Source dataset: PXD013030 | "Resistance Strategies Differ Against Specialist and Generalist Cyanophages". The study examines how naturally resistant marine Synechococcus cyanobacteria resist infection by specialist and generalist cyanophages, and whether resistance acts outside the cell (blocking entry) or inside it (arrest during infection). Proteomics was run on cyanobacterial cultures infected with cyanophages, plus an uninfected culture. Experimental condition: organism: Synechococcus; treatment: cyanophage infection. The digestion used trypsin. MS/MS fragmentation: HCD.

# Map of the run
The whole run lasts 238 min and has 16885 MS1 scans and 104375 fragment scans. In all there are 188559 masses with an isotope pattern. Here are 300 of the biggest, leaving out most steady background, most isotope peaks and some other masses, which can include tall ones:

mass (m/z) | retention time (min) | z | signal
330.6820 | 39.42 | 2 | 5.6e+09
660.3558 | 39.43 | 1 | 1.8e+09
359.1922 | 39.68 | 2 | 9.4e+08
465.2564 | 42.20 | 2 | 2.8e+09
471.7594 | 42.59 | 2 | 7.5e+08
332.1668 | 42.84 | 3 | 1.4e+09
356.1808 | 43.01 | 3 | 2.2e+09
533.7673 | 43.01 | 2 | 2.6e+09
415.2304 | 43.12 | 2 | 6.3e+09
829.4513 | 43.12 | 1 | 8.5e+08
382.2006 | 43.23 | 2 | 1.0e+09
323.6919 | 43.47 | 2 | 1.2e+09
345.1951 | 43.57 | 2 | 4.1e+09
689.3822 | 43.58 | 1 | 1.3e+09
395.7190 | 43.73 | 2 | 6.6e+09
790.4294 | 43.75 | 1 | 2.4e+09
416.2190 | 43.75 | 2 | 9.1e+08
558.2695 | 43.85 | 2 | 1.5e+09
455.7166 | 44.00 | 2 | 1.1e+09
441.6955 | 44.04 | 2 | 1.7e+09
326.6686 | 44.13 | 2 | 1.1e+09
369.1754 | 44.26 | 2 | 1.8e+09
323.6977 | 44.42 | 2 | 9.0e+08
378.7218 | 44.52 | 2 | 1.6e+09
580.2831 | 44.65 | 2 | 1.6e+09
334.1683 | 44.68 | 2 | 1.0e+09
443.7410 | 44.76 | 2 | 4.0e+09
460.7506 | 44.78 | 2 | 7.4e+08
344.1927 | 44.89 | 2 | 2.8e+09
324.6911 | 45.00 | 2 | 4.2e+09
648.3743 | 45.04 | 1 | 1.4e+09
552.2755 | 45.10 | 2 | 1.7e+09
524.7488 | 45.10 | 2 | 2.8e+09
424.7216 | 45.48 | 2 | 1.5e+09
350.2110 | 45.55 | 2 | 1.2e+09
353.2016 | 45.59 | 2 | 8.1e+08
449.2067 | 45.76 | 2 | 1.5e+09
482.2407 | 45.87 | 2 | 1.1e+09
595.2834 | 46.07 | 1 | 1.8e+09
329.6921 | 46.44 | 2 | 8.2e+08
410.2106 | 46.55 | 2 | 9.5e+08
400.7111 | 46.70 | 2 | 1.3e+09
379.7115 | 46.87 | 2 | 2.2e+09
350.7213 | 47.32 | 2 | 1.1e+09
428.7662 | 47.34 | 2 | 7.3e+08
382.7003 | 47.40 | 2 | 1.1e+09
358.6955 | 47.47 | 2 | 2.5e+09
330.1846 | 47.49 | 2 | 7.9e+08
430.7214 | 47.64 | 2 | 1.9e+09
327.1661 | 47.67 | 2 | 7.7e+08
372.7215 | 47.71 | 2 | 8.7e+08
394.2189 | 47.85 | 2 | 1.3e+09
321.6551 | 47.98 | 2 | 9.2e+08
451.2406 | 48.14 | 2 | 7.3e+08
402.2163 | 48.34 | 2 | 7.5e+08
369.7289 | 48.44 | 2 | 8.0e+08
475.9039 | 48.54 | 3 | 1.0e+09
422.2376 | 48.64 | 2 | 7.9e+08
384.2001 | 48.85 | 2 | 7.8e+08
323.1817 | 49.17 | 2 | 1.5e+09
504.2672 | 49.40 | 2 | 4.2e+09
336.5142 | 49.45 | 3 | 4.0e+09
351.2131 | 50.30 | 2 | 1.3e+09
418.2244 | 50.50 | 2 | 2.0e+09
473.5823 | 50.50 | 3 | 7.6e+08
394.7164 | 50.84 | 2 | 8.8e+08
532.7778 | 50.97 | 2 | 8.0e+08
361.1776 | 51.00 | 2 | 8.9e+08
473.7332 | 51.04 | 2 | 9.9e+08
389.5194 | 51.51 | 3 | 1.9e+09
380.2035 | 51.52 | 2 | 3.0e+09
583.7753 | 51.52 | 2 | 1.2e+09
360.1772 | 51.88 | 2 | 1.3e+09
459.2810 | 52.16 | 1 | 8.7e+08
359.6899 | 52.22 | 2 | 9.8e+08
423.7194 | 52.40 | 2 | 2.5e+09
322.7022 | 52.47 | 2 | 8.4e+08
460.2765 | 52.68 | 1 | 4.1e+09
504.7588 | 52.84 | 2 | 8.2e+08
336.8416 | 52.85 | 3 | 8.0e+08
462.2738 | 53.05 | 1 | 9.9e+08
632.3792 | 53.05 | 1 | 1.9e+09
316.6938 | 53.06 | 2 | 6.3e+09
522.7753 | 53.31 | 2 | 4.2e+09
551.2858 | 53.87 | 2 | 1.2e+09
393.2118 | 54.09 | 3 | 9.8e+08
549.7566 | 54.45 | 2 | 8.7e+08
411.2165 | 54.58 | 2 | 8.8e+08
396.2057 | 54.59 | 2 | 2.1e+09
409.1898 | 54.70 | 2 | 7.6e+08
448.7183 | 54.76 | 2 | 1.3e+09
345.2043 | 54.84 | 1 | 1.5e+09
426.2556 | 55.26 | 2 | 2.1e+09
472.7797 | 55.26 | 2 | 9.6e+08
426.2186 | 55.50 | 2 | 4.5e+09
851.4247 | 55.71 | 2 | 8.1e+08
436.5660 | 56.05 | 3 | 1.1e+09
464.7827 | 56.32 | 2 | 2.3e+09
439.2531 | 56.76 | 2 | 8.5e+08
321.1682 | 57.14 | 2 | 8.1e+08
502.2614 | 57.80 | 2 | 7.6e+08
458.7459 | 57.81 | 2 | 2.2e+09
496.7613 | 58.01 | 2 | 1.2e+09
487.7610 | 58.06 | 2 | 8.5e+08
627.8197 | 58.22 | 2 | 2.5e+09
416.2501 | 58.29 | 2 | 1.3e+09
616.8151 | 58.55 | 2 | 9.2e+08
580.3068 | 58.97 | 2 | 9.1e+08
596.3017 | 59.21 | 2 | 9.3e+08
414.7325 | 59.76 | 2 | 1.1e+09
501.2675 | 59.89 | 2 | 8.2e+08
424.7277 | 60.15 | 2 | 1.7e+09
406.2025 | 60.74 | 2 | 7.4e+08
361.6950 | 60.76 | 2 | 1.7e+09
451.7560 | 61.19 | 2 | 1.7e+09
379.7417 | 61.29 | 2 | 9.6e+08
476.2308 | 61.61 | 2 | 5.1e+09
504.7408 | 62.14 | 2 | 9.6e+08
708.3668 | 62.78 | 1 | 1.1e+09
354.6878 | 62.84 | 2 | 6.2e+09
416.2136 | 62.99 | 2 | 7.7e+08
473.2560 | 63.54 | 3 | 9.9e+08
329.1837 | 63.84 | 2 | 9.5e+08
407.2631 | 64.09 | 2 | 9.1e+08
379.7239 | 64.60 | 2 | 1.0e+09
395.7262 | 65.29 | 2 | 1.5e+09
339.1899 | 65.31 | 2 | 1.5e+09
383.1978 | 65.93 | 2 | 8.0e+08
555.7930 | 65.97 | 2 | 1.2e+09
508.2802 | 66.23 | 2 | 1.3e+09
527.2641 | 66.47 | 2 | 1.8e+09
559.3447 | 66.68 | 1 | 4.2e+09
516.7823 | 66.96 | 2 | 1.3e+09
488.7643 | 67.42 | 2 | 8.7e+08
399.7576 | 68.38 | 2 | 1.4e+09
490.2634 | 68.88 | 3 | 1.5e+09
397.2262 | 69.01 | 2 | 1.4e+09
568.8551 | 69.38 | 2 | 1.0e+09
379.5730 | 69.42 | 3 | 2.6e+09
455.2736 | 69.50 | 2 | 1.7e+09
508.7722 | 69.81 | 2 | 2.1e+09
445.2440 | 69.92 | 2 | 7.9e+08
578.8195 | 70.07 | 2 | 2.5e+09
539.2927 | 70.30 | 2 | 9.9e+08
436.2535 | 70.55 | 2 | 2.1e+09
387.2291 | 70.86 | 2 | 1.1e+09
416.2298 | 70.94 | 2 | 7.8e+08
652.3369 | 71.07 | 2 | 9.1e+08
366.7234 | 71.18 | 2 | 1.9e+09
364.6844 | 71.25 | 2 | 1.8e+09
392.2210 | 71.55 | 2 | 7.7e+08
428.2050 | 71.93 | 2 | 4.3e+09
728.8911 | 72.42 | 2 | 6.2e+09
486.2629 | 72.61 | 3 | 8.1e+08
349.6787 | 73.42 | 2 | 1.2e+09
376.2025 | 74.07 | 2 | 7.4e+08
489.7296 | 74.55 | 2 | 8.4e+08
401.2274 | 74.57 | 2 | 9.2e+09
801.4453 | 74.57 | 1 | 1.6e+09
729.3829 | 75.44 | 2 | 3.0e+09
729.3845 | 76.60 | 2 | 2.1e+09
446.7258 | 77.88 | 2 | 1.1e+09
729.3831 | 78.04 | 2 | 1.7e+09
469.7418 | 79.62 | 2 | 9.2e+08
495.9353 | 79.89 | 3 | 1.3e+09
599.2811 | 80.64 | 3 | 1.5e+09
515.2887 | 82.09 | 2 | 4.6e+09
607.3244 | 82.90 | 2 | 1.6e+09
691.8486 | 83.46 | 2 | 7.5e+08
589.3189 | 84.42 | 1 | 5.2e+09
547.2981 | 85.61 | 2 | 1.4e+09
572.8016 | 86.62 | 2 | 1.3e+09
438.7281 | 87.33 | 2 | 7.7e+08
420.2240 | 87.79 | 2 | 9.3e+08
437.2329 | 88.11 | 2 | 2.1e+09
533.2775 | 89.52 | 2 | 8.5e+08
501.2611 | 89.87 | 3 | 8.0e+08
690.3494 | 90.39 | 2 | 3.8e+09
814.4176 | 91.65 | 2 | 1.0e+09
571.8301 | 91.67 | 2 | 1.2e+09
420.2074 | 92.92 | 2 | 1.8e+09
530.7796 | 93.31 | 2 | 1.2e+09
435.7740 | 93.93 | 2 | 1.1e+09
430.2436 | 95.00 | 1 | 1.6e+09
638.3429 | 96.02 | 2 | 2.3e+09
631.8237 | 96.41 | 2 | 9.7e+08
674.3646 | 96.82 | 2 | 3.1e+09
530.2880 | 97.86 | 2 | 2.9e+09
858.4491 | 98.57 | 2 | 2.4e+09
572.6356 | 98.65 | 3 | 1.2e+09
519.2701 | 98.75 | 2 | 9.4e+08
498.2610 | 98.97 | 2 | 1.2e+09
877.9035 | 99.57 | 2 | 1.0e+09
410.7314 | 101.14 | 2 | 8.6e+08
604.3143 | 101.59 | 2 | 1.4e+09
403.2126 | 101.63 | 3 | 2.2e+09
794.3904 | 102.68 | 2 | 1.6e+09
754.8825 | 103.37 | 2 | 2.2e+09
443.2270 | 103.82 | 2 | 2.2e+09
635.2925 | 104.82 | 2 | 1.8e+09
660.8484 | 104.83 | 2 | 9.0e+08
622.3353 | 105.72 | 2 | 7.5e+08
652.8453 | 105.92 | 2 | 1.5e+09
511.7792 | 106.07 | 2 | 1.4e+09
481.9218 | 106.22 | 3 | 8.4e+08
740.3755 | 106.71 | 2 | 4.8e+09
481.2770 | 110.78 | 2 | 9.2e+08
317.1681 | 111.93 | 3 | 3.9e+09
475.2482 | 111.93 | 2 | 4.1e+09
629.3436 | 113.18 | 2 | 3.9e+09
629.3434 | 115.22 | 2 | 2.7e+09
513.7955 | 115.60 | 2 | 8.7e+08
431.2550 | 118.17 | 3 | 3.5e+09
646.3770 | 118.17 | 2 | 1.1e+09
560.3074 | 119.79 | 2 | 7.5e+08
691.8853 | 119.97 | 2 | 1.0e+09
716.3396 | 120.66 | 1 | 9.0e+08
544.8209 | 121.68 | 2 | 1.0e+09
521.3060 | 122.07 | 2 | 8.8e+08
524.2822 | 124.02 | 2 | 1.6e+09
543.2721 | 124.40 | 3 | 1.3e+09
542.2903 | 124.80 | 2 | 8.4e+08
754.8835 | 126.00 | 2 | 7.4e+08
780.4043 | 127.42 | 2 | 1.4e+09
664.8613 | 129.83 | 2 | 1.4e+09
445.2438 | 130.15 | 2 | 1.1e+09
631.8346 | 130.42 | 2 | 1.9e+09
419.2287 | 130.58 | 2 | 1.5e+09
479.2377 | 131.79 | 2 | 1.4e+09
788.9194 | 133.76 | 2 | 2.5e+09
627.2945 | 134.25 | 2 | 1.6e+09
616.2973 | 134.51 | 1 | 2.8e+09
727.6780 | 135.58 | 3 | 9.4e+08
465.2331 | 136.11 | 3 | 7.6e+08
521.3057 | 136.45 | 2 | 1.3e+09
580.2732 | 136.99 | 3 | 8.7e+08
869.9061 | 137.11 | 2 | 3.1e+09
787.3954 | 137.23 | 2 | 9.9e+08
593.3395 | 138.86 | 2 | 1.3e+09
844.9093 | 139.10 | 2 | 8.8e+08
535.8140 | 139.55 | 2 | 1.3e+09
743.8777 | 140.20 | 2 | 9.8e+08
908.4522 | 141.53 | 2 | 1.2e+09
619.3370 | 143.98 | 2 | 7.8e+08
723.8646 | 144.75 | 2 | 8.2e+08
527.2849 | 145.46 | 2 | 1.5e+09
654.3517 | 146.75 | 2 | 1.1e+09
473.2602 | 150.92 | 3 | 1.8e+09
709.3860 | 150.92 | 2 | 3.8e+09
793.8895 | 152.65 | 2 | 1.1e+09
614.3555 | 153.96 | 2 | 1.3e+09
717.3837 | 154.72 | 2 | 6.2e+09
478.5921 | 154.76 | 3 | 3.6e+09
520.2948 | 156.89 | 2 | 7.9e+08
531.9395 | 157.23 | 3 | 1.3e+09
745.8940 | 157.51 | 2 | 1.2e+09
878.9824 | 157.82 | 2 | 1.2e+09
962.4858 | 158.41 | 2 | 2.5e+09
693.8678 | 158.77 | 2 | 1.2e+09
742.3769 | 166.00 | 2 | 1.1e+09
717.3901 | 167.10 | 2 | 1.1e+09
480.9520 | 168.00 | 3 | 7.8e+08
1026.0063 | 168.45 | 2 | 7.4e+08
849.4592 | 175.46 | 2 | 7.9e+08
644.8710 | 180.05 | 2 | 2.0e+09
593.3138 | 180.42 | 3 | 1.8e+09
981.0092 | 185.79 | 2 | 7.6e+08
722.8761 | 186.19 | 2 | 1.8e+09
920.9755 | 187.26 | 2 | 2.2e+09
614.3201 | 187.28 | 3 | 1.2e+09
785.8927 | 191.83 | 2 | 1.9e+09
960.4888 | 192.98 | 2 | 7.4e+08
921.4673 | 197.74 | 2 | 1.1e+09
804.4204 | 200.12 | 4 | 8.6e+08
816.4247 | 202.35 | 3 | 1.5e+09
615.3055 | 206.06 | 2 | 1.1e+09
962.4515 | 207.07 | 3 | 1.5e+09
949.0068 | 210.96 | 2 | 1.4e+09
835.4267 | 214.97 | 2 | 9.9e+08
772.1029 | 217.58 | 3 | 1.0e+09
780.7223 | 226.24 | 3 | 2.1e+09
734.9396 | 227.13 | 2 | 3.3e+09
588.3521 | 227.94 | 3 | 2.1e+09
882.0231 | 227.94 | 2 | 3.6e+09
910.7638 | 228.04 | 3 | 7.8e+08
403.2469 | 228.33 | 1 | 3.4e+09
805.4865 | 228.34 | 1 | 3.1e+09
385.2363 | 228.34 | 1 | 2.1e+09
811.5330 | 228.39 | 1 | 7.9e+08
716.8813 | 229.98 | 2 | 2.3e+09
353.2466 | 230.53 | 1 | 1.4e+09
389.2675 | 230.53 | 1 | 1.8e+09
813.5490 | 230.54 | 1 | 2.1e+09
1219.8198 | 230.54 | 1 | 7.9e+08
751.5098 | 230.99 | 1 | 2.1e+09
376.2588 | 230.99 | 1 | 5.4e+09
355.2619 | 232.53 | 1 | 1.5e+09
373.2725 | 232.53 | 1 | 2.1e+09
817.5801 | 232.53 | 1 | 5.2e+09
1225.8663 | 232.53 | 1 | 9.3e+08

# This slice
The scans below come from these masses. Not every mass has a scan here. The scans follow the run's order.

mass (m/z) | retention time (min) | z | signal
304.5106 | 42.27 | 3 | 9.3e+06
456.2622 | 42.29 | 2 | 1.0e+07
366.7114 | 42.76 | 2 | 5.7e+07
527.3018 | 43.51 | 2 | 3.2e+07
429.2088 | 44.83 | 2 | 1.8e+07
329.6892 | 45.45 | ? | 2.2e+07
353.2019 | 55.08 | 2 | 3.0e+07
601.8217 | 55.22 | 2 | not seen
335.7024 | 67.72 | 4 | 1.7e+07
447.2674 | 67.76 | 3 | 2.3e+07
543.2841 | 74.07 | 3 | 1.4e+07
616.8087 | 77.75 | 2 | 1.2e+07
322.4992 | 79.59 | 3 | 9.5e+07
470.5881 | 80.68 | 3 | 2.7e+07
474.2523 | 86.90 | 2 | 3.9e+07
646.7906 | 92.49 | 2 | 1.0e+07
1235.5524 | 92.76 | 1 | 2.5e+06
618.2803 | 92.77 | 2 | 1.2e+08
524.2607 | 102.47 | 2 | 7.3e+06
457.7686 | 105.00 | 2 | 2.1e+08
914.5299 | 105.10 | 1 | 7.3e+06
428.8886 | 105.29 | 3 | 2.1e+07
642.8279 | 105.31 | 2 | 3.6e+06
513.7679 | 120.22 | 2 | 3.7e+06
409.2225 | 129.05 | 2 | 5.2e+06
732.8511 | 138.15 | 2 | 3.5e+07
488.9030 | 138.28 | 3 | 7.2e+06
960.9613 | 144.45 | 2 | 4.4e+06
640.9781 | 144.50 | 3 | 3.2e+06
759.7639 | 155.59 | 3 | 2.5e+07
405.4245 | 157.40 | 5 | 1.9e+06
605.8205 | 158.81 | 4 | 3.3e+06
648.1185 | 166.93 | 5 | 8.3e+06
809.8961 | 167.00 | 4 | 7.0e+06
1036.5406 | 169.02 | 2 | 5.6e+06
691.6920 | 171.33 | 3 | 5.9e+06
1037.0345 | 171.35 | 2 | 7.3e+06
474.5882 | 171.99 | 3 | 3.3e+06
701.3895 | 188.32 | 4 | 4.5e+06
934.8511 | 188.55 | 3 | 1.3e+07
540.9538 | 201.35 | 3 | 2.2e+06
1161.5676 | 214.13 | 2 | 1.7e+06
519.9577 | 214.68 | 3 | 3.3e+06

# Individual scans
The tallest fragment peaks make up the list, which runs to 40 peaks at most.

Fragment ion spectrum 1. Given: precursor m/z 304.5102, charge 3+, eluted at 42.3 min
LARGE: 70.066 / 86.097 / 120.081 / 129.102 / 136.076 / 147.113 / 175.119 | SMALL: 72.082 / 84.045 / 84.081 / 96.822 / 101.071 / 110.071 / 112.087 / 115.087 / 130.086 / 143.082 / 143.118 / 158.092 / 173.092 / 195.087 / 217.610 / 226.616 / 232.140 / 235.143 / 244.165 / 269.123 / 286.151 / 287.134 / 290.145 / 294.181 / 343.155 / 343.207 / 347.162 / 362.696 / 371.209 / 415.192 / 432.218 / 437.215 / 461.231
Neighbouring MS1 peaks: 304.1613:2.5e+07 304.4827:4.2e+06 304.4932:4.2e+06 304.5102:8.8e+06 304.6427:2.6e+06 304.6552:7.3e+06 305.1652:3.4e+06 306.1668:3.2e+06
Candidates, best first:
- GLRPGQQR (prob. 0.90)
Peaks accounted for: 70.07 P immonium; 84.05 Q-NH3 immonium; 86.10 L/I immonium; 101.07 Q immonium; 112.09 R-NH3 immonium; 143.12 a2; 158.09 y1-NH3; 175.12 y1; 232.14 b5-H2O(2+); 286.15 y2-NH3; 362.70 y6-NH3(2+); 371.21 y6(2+)

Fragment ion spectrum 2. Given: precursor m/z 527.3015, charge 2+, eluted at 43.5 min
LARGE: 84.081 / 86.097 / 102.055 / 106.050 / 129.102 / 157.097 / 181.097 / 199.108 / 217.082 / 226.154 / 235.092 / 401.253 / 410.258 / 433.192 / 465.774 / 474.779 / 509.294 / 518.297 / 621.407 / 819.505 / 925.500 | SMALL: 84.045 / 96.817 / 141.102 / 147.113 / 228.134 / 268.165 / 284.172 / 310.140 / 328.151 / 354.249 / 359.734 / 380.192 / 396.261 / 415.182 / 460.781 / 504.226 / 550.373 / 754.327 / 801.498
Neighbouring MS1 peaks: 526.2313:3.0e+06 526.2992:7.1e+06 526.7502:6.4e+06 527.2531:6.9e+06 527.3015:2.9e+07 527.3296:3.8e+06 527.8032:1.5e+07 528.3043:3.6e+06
Candidates, best first:
- KPKPVAPTQ[Deamidated]S (prob. 0.99)
Peaks accounted for: 84.08 K-NH3 immonium; 106.05 y1; 181.10 int(PT-H2O); 199.11 int(PT); 217.08 y2-H2O; 226.15 b2; 235.09 y2; 268.17 int(PVA); 310.14 int(PTQ[Deamidated]-H2O); 328.15 int(PTQ[Deamidated]); 354.25 b3; 359.73 b7(2+); 396.26 int(KPVA); 401.25 b8-H2O(2+); 410.26 b8(2+); 415.18 y4-H2O; 433.19 y4; 465.77 b9-H2O(2+); 474.78 b9(2+); 504.23 y5; 518.30 precursor-H2O(2+); 550.37 b5; 621.41 b6; 801.50 b8-H2O; 819.51 b8; 925.50 y9

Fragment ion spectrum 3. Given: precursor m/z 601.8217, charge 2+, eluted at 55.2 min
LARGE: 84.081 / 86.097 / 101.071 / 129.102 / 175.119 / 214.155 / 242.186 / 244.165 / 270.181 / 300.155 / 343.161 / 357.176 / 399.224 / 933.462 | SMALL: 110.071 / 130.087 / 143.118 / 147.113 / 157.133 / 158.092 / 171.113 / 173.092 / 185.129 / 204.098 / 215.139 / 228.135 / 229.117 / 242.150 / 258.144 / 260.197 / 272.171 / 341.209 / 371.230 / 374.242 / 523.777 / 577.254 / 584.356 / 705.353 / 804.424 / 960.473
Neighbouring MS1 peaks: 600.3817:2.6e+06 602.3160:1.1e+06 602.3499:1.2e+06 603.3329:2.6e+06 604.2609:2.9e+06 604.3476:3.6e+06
Candidates, best first: none found

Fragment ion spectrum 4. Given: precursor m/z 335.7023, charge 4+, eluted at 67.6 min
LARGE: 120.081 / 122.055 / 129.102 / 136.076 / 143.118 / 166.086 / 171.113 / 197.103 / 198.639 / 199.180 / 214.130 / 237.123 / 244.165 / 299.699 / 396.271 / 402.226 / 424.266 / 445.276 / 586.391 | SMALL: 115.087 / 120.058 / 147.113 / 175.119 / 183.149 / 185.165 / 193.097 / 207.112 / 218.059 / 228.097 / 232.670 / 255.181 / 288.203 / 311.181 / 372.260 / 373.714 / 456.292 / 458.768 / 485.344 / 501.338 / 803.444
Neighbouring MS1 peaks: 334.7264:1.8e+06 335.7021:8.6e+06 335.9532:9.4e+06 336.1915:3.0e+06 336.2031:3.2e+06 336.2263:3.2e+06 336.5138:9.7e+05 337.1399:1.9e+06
Candidates, best first:
- GRPLLGC[Carbamidomethyl]TIKPK (prob. 0.99)
Peaks accounted for: 129.10 y1-H2O; 147.11 y1; 197.10 b2-NH3; 214.13 b2; 244.17 y2; 311.18 b3; 372.26 y3; 373.71 y6(2+); 396.27 a4; 402.23 y7(2+); 424.27 b4; 458.77 y8(2+); 485.34 y4; 586.39 y5; 803.44 y7

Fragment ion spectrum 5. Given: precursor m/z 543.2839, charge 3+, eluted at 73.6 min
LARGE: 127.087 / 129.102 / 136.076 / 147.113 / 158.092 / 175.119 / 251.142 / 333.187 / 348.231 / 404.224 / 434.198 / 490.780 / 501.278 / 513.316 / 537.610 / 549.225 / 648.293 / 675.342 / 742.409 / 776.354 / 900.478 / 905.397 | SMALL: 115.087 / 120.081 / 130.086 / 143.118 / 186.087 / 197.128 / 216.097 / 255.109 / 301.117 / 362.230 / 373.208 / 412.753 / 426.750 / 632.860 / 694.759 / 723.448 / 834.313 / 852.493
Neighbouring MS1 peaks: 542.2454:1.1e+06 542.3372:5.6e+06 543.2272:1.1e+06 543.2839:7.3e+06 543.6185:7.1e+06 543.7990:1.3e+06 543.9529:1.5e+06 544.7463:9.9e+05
Candidates, best first:
- LRKDPLEQVDSGDR (prob. 0.99)
Peaks accounted for: 127.09 b2-NH3(2+); 158.09 y1-NH3; 175.12 y1; 362.23 b6(2+); 426.75 b7(2+); 434.20 y4; 490.78 b8(2+); 513.32 b4; 537.61 precursor-NH3(3+); 549.23 y5; 648.29 y6; 723.45 b6; 776.35 y7; 852.49 b7; 905.40 y8

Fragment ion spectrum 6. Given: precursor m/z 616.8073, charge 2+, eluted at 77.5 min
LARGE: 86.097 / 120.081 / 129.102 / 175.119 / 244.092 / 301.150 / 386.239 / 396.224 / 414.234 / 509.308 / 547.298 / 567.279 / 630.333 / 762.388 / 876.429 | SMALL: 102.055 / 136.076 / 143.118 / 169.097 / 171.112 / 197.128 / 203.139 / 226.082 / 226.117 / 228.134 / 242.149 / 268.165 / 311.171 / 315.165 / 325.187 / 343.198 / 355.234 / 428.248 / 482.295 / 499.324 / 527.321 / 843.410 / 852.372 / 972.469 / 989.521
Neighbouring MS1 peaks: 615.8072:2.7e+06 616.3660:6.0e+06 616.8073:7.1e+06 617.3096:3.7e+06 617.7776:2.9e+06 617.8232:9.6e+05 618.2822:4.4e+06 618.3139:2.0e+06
Candidates, best first: none found

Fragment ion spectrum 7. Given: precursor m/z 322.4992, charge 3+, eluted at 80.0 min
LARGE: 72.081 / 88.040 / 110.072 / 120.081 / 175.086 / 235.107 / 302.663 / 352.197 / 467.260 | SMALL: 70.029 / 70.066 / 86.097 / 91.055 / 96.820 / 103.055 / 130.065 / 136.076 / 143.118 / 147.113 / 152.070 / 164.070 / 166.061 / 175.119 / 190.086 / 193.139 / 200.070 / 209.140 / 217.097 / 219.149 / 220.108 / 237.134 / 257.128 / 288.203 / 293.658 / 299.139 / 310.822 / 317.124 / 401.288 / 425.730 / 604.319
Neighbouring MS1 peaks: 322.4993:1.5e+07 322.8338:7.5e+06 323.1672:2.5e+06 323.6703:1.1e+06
Candidates, best first: unidentified

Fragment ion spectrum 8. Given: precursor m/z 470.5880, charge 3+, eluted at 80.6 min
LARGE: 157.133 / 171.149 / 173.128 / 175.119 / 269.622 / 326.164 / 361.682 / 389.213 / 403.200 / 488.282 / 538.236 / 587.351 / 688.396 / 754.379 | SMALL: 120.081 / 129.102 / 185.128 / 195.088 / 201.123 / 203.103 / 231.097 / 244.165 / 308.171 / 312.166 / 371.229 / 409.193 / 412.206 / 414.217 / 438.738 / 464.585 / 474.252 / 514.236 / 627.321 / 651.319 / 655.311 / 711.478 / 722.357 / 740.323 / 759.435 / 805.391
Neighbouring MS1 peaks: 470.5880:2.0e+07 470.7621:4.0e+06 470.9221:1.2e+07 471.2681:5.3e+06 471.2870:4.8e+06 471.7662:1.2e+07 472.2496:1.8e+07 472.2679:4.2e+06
Candidates, best first:
- DRHELATVVVDR (prob. 0.99)
Peaks accounted for: 157.13 int(LA-CO); 173.13 int(TV-CO); 175.12 y1; 185.13 int(LA); 201.12 int(TV); 269.62 b4(2+); 326.16 b5(2+); 361.68 b6(2+); 371.23 int(ATVV); 389.21 y3; 403.20 b7-H2O(2+); 409.19 b3; 412.21 b7(2+); 464.59 precursor-H2O(3+); 488.28 y4; 538.24 b4; 587.35 y5; 651.32 b5; 688.40 y6; 722.36 b6; 759.44 y7; 805.39 b7-H2O

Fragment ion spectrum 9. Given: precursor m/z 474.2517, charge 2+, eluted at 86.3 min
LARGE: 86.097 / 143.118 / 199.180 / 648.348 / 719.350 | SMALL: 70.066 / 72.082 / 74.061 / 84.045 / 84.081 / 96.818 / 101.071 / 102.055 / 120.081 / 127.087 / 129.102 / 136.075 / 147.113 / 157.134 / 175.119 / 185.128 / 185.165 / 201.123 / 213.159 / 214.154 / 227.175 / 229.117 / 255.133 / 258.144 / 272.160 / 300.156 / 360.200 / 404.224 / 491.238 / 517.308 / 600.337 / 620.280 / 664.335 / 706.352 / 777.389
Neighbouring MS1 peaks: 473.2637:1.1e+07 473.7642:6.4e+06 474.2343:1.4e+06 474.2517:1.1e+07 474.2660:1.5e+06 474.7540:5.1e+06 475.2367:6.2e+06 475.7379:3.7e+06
Candidates, best first:
- [Carbamidomethyl]-LEMLGTAR (prob. 0.85)
- another sequence or form (prob. 0.15)
Peaks accounted for: 74.06 T immonium; 84.05 E-H2O immonium; 86.10 L/I immonium; 102.06 E immonium; 143.12 a1; 175.12 y1; 272.16 a2; 300.16 b2; 404.22 y4; 517.31 y5; 648.35 y6; 777.39 y7

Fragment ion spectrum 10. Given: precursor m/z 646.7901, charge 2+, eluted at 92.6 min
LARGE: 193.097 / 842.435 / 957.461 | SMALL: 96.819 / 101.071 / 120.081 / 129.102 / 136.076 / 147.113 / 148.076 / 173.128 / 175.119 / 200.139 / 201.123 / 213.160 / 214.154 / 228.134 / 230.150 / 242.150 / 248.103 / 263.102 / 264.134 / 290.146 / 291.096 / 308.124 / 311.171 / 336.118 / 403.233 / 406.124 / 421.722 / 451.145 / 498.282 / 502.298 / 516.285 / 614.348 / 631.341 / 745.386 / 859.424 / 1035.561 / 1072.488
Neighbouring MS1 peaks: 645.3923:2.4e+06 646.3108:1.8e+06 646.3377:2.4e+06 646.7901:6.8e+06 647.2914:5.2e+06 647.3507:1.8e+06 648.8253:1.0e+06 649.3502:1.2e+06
Candidates, best first:
- [Carbamidomethyl]-YDDPNEVLDR (prob. 0.85)
- another sequence or form (prob. 0.15)
Peaks accounted for: 136.08 Y immonium; 175.12 y1; 193.10 a1; 213.16 int(VL); 290.15 y2; 308.12 a2; 336.12 b2; 403.23 y3; 421.72 y7(2+); 451.15 b3; 502.30 y4; 631.34 y5; 745.39 y6; 842.44 y7; 957.46 y8; 1072.49 y9

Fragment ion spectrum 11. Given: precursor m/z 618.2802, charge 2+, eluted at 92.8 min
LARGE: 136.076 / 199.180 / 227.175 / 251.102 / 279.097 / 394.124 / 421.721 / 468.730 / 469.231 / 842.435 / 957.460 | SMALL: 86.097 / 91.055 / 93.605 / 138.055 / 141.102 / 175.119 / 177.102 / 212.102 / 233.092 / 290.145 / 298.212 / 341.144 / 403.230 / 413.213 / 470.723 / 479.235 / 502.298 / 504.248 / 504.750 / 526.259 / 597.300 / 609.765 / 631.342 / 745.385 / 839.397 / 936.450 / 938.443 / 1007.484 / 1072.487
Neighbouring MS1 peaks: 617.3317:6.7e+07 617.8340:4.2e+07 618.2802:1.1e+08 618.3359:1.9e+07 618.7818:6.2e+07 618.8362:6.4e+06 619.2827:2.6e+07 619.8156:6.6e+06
Compared with scan 10, the neutral mass is about 57.02 Da lighter. Shared peaks include that scan's y3, y4, y5, y6, y7, y7(2+), y8 and y9. Shifted by that mass: scan 10's b2 to 279.10, b3 to 394.12.
Candidates, best first:
- YDDPNEVLDR (prob. 0.99)
Peaks accounted for: 86.10 L/I immonium; 136.08 Y immonium; 175.12 y1; 212.10 int(PN); 251.10 a2; 279.10 b2; 290.15 y2; 341.14 int(PNE); 394.12 b3; 403.23 y3; 421.72 y7(2+); 470.72 y8-NH3(2+); 479.24 y8(2+); 502.30 y4; 609.77 precursor-NH3(2+); 631.34 y5; 745.39 y6; 842.44 y7; 957.46 y8; 1072.49 y9

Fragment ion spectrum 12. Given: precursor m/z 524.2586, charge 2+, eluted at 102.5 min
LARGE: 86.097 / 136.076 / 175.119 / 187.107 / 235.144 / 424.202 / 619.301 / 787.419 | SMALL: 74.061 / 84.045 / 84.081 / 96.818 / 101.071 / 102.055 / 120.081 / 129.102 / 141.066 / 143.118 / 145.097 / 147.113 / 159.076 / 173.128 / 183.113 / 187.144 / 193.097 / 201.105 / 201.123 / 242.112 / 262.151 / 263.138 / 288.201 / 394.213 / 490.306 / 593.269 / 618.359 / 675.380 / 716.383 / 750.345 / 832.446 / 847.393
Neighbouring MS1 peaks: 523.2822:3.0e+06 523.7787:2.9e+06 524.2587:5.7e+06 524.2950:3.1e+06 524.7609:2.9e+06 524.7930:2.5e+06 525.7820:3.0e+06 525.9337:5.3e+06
Candidates, best first:
- LSPMDIESR (prob. 0.99)
Peaks accounted for: 84.05 E-H2O immonium; 86.10 L/I immonium; 102.06 E immonium; 173.13 a2; 175.12 y1; 183.11 b2-H2O; 201.12 b2; 262.15 y2; 424.20 y7(2+); 619.30 y5; 750.35 y6; 847.39 y7

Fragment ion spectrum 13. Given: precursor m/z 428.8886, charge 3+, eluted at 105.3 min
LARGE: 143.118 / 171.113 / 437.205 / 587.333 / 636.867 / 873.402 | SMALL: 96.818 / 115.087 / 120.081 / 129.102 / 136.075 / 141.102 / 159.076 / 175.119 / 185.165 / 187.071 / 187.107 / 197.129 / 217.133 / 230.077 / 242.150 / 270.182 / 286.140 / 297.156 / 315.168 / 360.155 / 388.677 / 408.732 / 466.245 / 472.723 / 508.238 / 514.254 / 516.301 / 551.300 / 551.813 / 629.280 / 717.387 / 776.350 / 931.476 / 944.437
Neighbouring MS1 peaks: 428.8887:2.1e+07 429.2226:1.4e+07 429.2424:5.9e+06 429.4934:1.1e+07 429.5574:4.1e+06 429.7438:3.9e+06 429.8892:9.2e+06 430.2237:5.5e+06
Candidates, best first:
- AVVAAPFDHMAR (prob. 0.99)
Peaks accounted for: 120.08 F immonium; 143.12 a2; 171.11 b2; 175.12 y1; 242.15 int(VAA); 270.18 b3; 360.16 int(PFD); 388.68 y6(2+); 437.21 y7(2+); 472.72 y8(2+); 508.24 y9(2+); 514.25 y4; 629.28 y5; 776.35 y6; 873.40 y7; 944.44 y8

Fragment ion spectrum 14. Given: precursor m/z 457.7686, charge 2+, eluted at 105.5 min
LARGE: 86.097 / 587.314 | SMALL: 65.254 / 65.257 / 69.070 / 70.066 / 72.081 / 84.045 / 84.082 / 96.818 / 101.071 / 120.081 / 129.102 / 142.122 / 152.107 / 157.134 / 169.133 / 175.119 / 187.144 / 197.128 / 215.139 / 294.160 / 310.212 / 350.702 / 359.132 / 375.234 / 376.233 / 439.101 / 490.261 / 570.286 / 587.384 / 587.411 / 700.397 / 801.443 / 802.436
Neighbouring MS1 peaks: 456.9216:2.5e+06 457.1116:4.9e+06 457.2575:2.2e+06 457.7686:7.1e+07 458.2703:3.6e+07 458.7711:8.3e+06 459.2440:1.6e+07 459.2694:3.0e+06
Candidates, best first:
- LTIPDTVR (prob. 0.99)
Peaks accounted for: 70.07 P immonium; 72.08 V immonium; 86.10 L/I immonium; 175.12 y1; 187.14 a2; 197.13 b2-H2O; 215.14 b2; 294.16 y5(2+); 310.21 b3-H2O; 350.70 y6(2+); 375.23 y3; 490.26 y4; 570.29 y5-NH3; 587.31 y5; 700.40 y6; 801.44 y7

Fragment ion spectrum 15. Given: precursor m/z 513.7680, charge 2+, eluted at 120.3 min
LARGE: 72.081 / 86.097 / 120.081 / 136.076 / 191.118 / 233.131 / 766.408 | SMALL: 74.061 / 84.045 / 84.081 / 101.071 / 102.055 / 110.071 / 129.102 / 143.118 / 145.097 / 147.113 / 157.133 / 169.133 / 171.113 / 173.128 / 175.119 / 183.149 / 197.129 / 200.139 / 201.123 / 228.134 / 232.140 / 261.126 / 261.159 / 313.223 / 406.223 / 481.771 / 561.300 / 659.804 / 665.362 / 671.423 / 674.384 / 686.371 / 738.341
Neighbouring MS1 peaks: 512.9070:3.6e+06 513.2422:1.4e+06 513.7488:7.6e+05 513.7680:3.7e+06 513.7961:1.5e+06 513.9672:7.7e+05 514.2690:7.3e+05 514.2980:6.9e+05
Candidates, best first: no peptide assigned

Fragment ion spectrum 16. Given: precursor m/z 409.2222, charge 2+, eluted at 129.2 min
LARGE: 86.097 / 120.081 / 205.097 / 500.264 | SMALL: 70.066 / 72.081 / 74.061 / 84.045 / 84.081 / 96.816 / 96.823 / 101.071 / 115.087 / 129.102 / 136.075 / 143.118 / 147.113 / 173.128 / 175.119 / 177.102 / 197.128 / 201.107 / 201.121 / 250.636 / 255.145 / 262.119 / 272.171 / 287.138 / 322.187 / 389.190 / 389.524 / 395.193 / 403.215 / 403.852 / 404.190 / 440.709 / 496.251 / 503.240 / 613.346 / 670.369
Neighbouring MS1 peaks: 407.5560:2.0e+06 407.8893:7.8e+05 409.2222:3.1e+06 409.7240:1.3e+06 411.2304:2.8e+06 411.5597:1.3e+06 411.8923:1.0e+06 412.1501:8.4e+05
Candidates, best first:
- FGLPMPR (prob. 0.99)
Peaks accounted for: 70.07 P immonium; 86.10 L/I immonium; 120.08 F immonium; 175.12 y1; 177.10 a2; 205.10 b2; 250.64 y4(2+); 255.15 y2-NH3; 272.17 y2; 403.22 y3; 500.26 y4; 613.35 y5; 670.37 y6

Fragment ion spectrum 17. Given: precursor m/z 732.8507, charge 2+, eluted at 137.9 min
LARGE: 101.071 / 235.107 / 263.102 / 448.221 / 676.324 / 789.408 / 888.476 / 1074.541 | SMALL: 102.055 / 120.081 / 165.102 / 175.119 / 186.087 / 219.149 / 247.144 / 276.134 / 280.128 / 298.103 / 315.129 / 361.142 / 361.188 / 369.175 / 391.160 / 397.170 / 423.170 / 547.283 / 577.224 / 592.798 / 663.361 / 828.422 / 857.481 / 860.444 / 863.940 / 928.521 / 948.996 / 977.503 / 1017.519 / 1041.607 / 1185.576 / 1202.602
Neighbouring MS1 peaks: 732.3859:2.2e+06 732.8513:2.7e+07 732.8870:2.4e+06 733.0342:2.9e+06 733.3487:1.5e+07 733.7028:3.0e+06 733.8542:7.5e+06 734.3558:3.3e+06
Candidates, best first:
- DFQGEVIEVSGER (prob. 0.99)
Peaks accounted for: 101.07 Q immonium; 102.06 E immonium; 120.08 F immonium; 175.12 y1; 186.09 int(QG); 235.11 a2; 263.10 b2; 276.13 int(FQ); 315.13 int(QGE); 391.16 b3; 547.28 y5; 577.22 b5; 592.80 y11-H2O(2+); 676.32 y6; 789.41 y7; 888.48 y8; 1017.52 y9; 1074.54 y10; 1185.58 y11-NH3; 1202.60 y11

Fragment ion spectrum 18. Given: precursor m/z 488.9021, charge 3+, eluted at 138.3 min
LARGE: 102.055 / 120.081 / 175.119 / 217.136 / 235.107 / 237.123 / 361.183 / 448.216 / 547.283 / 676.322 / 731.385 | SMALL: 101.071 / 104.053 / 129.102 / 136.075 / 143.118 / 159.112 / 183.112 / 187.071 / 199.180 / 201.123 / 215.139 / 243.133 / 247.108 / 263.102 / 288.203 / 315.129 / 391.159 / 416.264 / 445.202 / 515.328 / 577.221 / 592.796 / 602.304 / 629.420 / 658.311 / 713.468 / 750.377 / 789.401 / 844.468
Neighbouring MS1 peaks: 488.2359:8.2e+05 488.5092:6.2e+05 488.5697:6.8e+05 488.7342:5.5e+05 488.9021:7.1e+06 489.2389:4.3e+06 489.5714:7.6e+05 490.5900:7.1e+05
The same neutral mass as scan 17, at another charge and at about the same time. Shared peaks include that scan's b2, b3, b5, y1, y5, y6 and y7.
Candidates, best first:
- DFQGEVIEVSGER (prob. 0.99)
Peaks accounted for: 101.07 Q immonium; 102.06 E immonium; 120.08 F immonium; 175.12 y1; 187.07 int(GE); 215.14 int(IE-CO); 235.11 a2; 243.13 int(IE); 263.10 b2; 315.13 int(QGE); 361.18 y3; 391.16 b3; 448.22 y4; 547.28 y5; 577.22 b5; 592.80 y11-H2O(2+); 658.31 y6-H2O; 676.32 y6; 789.40 y7

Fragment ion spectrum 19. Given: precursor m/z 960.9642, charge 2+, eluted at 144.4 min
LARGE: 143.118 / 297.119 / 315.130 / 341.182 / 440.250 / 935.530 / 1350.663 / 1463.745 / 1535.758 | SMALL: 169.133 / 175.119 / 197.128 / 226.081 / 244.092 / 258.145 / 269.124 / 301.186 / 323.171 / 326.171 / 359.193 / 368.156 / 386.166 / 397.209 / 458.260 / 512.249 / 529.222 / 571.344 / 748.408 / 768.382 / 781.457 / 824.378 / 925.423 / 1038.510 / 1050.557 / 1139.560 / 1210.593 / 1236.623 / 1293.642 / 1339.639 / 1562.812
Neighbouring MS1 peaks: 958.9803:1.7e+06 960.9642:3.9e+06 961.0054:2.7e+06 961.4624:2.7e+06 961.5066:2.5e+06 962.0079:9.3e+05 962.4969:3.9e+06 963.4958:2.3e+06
Candidates, best first:
- ENAAPVEATITAEDASGFK (prob. 0.99)
Peaks accounted for: 226.08 b2-H2O; 244.09 b2; 297.12 b3-H2O; 315.13 b3; 326.17 int(PVE); 368.16 b4-H2O; 386.17 b4; 397.21 int(APVE); 768.38 y15(2+); 824.38 y8; 925.42 y9; 1038.51 y10; 1139.56 y11; 1210.59 y12; 1339.64 y13; 1535.76 y15

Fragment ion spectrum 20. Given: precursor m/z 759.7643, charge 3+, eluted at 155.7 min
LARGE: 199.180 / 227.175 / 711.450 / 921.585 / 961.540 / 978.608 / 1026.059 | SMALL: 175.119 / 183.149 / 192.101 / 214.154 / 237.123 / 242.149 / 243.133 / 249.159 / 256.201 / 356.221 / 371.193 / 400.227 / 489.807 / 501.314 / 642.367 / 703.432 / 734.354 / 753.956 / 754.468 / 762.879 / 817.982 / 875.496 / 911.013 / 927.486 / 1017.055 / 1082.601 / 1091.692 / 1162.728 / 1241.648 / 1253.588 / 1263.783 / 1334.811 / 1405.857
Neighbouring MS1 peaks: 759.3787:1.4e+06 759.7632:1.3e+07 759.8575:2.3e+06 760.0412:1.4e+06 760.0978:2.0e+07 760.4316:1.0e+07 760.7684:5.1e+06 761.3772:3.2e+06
Candidates, best first:
- IIETADQTAATAIGPIPLPTKR (prob. 0.99)
Peaks accounted for: 175.12 y1; 199.18 a2; 227.18 b2; 242.15 int(AIG); 243.13 int(IE); 356.22 b3; 489.81 y9(2+); 501.31 y4; 703.43 y14(2+); 711.45 y6; 753.96 y15(2+); 817.98 y16(2+); 875.50 y17(2+); 911.01 y18(2+); 921.59 y8; 961.54 y19(2+); 978.61 y9; 1017.06 y20-H2O(2+); 1026.06 y20(2+); 1082.60 y21(2+); 1091.69 y10; 1162.73 y11; 1263.78 y12; 1334.81 y13; 1405.86 y14

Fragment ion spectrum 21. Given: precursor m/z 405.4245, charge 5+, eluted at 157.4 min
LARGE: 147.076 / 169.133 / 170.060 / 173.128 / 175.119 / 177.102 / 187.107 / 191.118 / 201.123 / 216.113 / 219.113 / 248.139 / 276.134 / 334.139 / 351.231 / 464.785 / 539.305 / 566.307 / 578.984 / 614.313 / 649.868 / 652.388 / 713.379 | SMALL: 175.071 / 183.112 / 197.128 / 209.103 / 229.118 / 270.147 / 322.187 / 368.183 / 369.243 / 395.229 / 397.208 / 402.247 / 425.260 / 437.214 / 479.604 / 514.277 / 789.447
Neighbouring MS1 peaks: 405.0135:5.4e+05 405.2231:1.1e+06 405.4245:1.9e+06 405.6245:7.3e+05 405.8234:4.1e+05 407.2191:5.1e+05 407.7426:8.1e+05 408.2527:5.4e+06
Candidates, best first:
- SSIDLAHPDLALHLHLNR as its M+1 isotope (prob. 0.90)
Peaks accounted for: 147.08 a2; 175.07 b2; 175.12 y1; 270.15 b3-H2O; 322.19 int(LAH); 395.23 y6(2+); 397.21 int(PDLA); 402.25 y3; 437.21 int(DLAH); 539.31 y4; 578.98 y15(3+); 649.87 y11(2+); 652.39 y5; 789.45 y6

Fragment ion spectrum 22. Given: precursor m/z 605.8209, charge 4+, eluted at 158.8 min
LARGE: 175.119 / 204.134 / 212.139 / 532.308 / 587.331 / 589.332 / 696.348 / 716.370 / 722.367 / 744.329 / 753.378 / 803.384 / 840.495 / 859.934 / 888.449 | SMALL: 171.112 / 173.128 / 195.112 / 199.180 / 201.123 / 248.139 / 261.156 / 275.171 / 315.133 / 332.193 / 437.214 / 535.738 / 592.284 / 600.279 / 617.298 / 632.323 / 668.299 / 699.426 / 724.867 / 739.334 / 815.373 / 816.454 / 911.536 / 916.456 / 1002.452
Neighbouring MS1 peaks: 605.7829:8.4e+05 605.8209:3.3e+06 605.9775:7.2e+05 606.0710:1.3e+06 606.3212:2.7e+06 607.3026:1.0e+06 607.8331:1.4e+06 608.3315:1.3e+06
Candidates, best first:
- [Carbamidomethyl]-AFSQHLLNTHGIEVGGGLGSLAGK (prob. 0.20)
- AFSQHLLNTH[Carbamidomethyl]GIEVGGGLGSLAGK (prob. 0.10)
- AFSQH[Carbamidomethyl]LLNTHGIEVGGGLGSLAGK (prob. 0.10)
- another sequence or form (prob. 0.60)
The fragments leave the site open.
Peaks accounted for (first sequence): 204.13 y2; 248.14 a2; 275.17 y3; 437.21 int(HGIE); 532.31 y6; 753.38 b13(2+); 816.45 y10; 859.93 b16(2+); 888.45 b17(2+)

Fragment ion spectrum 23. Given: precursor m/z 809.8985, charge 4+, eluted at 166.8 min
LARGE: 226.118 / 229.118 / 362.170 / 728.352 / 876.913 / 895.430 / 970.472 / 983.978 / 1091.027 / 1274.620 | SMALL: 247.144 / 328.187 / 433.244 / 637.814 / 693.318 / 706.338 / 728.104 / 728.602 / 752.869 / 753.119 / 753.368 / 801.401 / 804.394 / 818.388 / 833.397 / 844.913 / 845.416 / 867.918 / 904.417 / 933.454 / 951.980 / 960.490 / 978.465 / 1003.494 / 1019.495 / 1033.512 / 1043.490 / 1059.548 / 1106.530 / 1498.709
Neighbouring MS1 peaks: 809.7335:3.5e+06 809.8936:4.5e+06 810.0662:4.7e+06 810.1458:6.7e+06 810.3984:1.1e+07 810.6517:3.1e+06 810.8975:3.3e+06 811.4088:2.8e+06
Candidates, best first:
- VEVPQPDGSRFEEEILHPASPGSVYHMTK (prob. 0.90)
Peaks accounted for: 226.12 int(PQ); 229.12 b2; 328.19 b3; 362.17 y3-NH3; 637.81 y12(2+); 706.34 y13(2+); 728.10 y26(4+); 728.35 y26(4+)+i; 728.60 y26(4+)+2i; 752.87 y27(4+); 753.12 y27(4+)+i; 753.37 y27(4+)+2i; 804.39 b8-H2O; 895.43 y24(3+); 970.47 y26(3+); 1003.49 y27(3+); 1019.50 y9; 1106.53 y10; 1274.62 y12

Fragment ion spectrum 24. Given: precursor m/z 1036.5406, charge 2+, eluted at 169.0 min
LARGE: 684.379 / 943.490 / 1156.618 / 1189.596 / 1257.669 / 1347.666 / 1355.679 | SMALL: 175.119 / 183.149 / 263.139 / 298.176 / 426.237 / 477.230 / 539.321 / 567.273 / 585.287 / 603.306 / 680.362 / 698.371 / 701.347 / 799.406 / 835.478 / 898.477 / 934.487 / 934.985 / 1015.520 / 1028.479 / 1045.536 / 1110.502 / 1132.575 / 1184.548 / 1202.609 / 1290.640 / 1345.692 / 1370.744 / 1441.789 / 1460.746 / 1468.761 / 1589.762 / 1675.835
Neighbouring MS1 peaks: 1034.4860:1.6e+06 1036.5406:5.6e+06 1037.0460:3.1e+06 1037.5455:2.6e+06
Candidates, best first:
- SVPLSQLGTGSFVDPANGVAR (prob. 0.99)
Peaks accounted for: 175.12 y1; 298.18 int(PLS); 426.24 int(PLSQ); 539.32 int(PLSQL); 684.38 y7; 799.41 y8; 898.48 y9; 934.49 y19-H2O(2+); 934.99 y19-NH3(2+); 943.49 y19(2+); 1045.54 y10; 1132.58 y11; 1189.60 y12; 1290.64 y13; 1347.67 y14; 1460.75 y15; 1675.84 y17

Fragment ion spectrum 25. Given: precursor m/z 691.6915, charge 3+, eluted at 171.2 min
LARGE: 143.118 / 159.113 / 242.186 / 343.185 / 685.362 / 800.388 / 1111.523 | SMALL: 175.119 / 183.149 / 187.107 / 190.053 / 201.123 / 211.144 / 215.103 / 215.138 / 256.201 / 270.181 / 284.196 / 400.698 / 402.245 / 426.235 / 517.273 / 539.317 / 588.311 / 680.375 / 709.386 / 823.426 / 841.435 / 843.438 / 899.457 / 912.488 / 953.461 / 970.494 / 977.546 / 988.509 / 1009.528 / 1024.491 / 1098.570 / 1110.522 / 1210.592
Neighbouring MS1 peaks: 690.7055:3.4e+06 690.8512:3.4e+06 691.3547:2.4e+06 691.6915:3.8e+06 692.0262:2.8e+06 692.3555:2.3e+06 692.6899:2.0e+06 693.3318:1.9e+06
Relative to scan 24, the neutral mass is about 0.99 Da heavier. Shared peaks include that scan's y1. Moved by the same mass: that scan's y7 to 685.36, y8 to 800.39, y9 to 899.46.
Candidates, best first:
- SVPLSQLGTGSFVDPAN[Deamidated]GVAR (prob. 0.90)
Peaks accounted for: 159.11 a2; 175.12 y1; 183.15 int(PL-CO); 187.11 b2; 201.12 int(LS); 211.14 int(PL); 215.10 int(VD); 343.19 y7(2+); 400.70 y8(2+); 402.25 y4; 426.24 int(PLSQ); 517.27 y5; 539.32 int(PLSQL); 588.31 y6; 685.36 y7; 800.39 y8; 899.46 y9; 1009.53 b11-H2O

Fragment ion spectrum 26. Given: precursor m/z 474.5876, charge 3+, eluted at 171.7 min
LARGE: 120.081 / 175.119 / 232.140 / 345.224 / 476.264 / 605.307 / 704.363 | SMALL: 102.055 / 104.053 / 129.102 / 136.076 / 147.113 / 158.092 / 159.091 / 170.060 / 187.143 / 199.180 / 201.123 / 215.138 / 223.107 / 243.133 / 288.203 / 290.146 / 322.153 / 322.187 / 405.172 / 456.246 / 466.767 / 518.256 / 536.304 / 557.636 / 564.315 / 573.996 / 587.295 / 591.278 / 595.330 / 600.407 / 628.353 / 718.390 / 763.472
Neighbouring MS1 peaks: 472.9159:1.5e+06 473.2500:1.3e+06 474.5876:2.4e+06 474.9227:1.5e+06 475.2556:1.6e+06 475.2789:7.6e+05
Candidates, best first:
- M[Oxidation]KEVSLLEMIGR (prob. 0.99)
Peaks accounted for: 102.06 E immonium; 104.05 M immonium; 158.09 y1-NH3; 175.12 y1; 201.12 int(SL); 215.14 int(LE-CO); 232.14 y2; 243.13 int(LE); 345.22 y3; 476.26 y4; 587.30 y5-H2O; 591.28 b5; 605.31 y5; 704.36 b6; 718.39 y6

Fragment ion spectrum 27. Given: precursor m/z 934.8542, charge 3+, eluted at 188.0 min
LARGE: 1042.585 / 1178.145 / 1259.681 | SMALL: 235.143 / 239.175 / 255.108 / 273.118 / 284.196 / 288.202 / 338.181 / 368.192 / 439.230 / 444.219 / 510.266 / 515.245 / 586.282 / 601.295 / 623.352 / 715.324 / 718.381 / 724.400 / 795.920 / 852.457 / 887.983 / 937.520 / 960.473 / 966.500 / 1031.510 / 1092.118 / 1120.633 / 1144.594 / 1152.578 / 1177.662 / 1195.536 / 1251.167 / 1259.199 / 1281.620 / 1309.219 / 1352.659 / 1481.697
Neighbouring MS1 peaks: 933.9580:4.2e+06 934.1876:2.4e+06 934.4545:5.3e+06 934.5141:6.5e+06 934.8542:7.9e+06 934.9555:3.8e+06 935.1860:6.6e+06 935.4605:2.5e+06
Candidates, best first:
- LAVYN[Deamidated]GVPLVALGAQPENLPNRPEIR as its M+1 isotope (prob. 0.90)
Peaks accounted for: 284.20 b3; 288.20 y2; 439.23 int(NLPN); 601.30 b6-H2O; 718.38 b7; 795.92 y14(2+); 852.46 y15(2+); 887.98 y16(2+); 937.52 y17(2+); 1042.59 y19(2+); 1092.12 y20(2+); 1120.63 y21(2+); 1178.15 y22(2+); 1251.17 y23-NH3(2+); 1259.68 y23(2+); 1309.22 y24(2+)

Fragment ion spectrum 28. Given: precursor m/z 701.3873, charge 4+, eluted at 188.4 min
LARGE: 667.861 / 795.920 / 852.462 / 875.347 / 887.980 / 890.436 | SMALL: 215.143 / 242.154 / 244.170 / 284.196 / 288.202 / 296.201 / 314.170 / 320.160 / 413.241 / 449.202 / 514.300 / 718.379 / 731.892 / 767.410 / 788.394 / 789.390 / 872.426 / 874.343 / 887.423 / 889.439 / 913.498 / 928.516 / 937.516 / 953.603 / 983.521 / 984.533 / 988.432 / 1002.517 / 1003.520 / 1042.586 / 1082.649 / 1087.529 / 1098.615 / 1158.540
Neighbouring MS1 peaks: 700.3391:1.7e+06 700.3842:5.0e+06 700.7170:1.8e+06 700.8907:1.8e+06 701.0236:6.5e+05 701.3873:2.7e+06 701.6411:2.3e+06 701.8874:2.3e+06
Candidates, best first:
- LAVYN[Deamidated]GVPLVALGAQPENLPNRPEIR as its M+1 isotope (prob. 0.90)
Peaks accounted for: 284.20 b3; 288.20 y2; 449.20 int(AVYN[Deamidated]); 514.30 y4; 667.86 y11(2+); 718.38 b7; 731.89 y12(2+); 767.41 y13(2+); 795.92 y14(2+); 852.46 y15(2+); 887.98 y16(2+); 928.52 b9; 937.52 y17(2+); 1042.59 y19(2+); 1098.62 b11

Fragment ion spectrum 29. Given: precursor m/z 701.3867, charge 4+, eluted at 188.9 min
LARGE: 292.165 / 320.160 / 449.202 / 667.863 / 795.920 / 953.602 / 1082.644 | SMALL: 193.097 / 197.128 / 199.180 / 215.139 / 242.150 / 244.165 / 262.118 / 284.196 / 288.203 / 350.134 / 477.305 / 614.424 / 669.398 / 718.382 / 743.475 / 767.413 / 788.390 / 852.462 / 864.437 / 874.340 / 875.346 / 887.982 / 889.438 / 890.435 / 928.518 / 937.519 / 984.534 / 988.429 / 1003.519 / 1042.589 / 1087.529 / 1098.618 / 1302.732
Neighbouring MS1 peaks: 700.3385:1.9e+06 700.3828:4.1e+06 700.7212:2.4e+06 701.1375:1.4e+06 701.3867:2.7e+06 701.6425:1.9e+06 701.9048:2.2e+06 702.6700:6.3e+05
Candidates, best first:
- LAVYN[Deamidated]GVPLVALGAQPENLPNRPEIR as its M+1 isotope (prob. 0.90)
Peaks accounted for: 242.15 int(ALG); 284.20 b3; 288.20 y2; 449.20 int(AVYN[Deamidated]); 667.86 y11(2+); 718.38 b7; 767.41 y13(2+); 795.92 y14(2+); 852.46 y15(2+); 887.98 y16(2+); 928.52 b9; 937.52 y17(2+); 1042.59 y19(2+); 1098.62 b11

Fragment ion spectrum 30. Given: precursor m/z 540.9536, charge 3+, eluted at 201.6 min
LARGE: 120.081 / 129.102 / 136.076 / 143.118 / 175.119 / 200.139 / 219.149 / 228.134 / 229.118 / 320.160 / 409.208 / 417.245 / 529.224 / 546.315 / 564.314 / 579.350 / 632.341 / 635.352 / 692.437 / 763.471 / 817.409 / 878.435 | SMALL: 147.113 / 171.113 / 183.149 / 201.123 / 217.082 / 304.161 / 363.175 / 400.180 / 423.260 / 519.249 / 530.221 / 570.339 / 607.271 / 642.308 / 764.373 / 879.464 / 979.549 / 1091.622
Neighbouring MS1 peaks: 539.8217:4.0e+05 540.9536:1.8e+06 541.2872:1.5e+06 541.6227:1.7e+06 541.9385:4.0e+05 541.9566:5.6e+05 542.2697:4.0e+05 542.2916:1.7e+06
Candidates, best first:
- [Carbamidomethyl]-VAGDEITDAIGVYLK (prob. 0.70)
- another sequence or form (prob. 0.30)
Peaks accounted for: 129.10 a1; 136.08 Y immonium; 147.11 y1; 200.14 a2; 228.13 b2; 320.16 int(GVY); 400.18 b4; 423.26 y3; 529.22 b5; 579.35 y5; 642.31 b6; 692.44 y6; 763.47 y7; 979.55 y9

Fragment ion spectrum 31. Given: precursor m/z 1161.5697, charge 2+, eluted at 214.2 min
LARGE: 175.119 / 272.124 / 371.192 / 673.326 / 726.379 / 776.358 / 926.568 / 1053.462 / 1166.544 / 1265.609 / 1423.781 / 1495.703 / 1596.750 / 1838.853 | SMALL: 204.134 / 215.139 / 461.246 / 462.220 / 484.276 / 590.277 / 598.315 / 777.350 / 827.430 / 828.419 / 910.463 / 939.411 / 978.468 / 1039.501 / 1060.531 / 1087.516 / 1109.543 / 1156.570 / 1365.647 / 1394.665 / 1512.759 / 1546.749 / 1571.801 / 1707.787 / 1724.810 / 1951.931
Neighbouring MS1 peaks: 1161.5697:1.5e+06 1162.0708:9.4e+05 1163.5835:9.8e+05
Candidates, best first:
- [Carbamidomethyl]-VDVLNQTTEVINYWQEEGK (prob. 0.65)
- VD[Carbamidomethyl]VLNQTTEVINYWQEEGK (prob. 0.05)
- another sequence or form (prob. 0.30)
The fragments leave the site open.
Peaks accounted for (first sequence): 204.13 y2; 272.12 b2; 371.19 b3; 462.22 y4; 484.28 b4; 590.28 y5; 598.32 b5; 726.38 b6; 776.36 y6; 827.43 b7; 910.46 b8-H2O; 939.41 y7; 1039.50 b9-H2O; 1053.46 y8; 1156.57 b10; 1166.54 y9; 1265.61 y10; 1394.67 y11; 1495.70 y12; 1596.75 y13; 1707.79 y14-NH3; 1724.81 y14; 1838.85 y15; 1951.93 y16

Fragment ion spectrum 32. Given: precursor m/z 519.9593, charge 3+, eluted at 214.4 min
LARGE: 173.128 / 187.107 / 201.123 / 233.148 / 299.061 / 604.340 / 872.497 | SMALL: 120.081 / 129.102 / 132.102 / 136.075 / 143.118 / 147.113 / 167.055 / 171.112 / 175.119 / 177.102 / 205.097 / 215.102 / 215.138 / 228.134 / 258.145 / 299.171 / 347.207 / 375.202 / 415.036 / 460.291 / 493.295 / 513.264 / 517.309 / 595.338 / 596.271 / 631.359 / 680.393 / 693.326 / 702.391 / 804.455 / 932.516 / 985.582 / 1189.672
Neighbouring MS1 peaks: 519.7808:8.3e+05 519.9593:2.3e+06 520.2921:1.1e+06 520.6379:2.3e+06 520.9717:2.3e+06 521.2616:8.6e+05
Candidates, best first:
- DVLNALQSLSGATLR (prob. 0.99)
Peaks accounted for: 175.12 y1; 187.11 a2; 215.10 b2; 258.15 int(LSG); 299.17 int(LNA); 460.29 y4; 513.26 b5; 517.31 y5; 604.34 y6; 804.46 y8; 932.52 y9

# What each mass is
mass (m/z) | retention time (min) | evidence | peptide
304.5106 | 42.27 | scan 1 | GLRPGQQR
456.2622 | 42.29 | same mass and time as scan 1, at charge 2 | GLRPGQQR
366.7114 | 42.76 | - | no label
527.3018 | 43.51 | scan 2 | KPKPVAPTQ[Deamidated]S
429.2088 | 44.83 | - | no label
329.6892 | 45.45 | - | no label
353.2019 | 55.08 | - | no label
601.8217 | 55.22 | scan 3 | no label
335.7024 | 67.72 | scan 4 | GRPLLGC[Carbamidomethyl]TIKPK
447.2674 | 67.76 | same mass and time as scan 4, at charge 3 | GRPLLGC[Carbamidomethyl]TIKPK
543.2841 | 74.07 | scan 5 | LRKDPLEQVDSGDR
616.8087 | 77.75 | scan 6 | no label
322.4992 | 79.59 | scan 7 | no label
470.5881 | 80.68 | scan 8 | DRHELATVVVDR
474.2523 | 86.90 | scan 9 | [Carbamidomethyl]-LEMLGTAR
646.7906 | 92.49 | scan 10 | [Carbamidomethyl]-YDDPNEVLDR
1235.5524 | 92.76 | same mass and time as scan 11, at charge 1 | YDDPNEVLDR
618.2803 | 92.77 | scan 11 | YDDPNEVLDR
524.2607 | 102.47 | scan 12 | LSPMDIESR
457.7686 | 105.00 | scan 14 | LTIPDTVR
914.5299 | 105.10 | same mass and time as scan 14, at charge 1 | LTIPDTVR
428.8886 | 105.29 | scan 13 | AVVAAPFDHMAR
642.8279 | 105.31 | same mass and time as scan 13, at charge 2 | AVVAAPFDHMAR
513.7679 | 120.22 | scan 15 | no label
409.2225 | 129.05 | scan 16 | FGLPMPR
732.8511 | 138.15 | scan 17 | DFQGEVIEVSGER
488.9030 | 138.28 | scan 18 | DFQGEVIEVSGER
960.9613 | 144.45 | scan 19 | ENAAPVEATITAEDASGFK
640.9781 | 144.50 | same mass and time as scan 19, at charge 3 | ENAAPVEATITAEDASGFK
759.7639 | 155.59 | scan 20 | IIETADQTAATAIGPIPLPTKR
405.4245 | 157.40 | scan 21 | SSIDLAHPDLALHLHLNR as its M+1 isotope
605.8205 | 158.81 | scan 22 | [Carbamidomethyl]-AFSQHLLNTHGIEVGGGLGSLAGK (only a guess)
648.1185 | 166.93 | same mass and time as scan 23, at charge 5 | VEVPQPDGSRFEEEILHPASPGSVYHMTK
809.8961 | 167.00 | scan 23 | VEVPQPDGSRFEEEILHPASPGSVYHMTK
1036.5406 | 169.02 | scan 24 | SVPLSQLGTGSFVDPANGVAR
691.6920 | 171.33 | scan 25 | SVPLSQLGTGSFVDPAN[Deamidated]GVAR
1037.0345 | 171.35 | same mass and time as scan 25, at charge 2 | SVPLSQLGTGSFVDPAN[Deamidated]GVAR
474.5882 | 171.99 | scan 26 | M[Oxidation]KEVSLLEMIGR
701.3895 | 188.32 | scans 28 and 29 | LAVYN[Deamidated]GVPLVALGAQPENLPNRPEIR as its M+1 isotope
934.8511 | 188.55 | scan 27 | LAVYN[Deamidated]GVPLVALGAQPENLPNRPEIR as its M+1 isotope
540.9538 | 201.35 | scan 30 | [Carbamidomethyl]-VAGDEITDAIGVYLK (uncertain)
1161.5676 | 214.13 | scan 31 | [Carbamidomethyl]-VDVLNQTTEVINYWQEEGK (uncertain)
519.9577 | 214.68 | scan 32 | DVLNALQSLSGATLR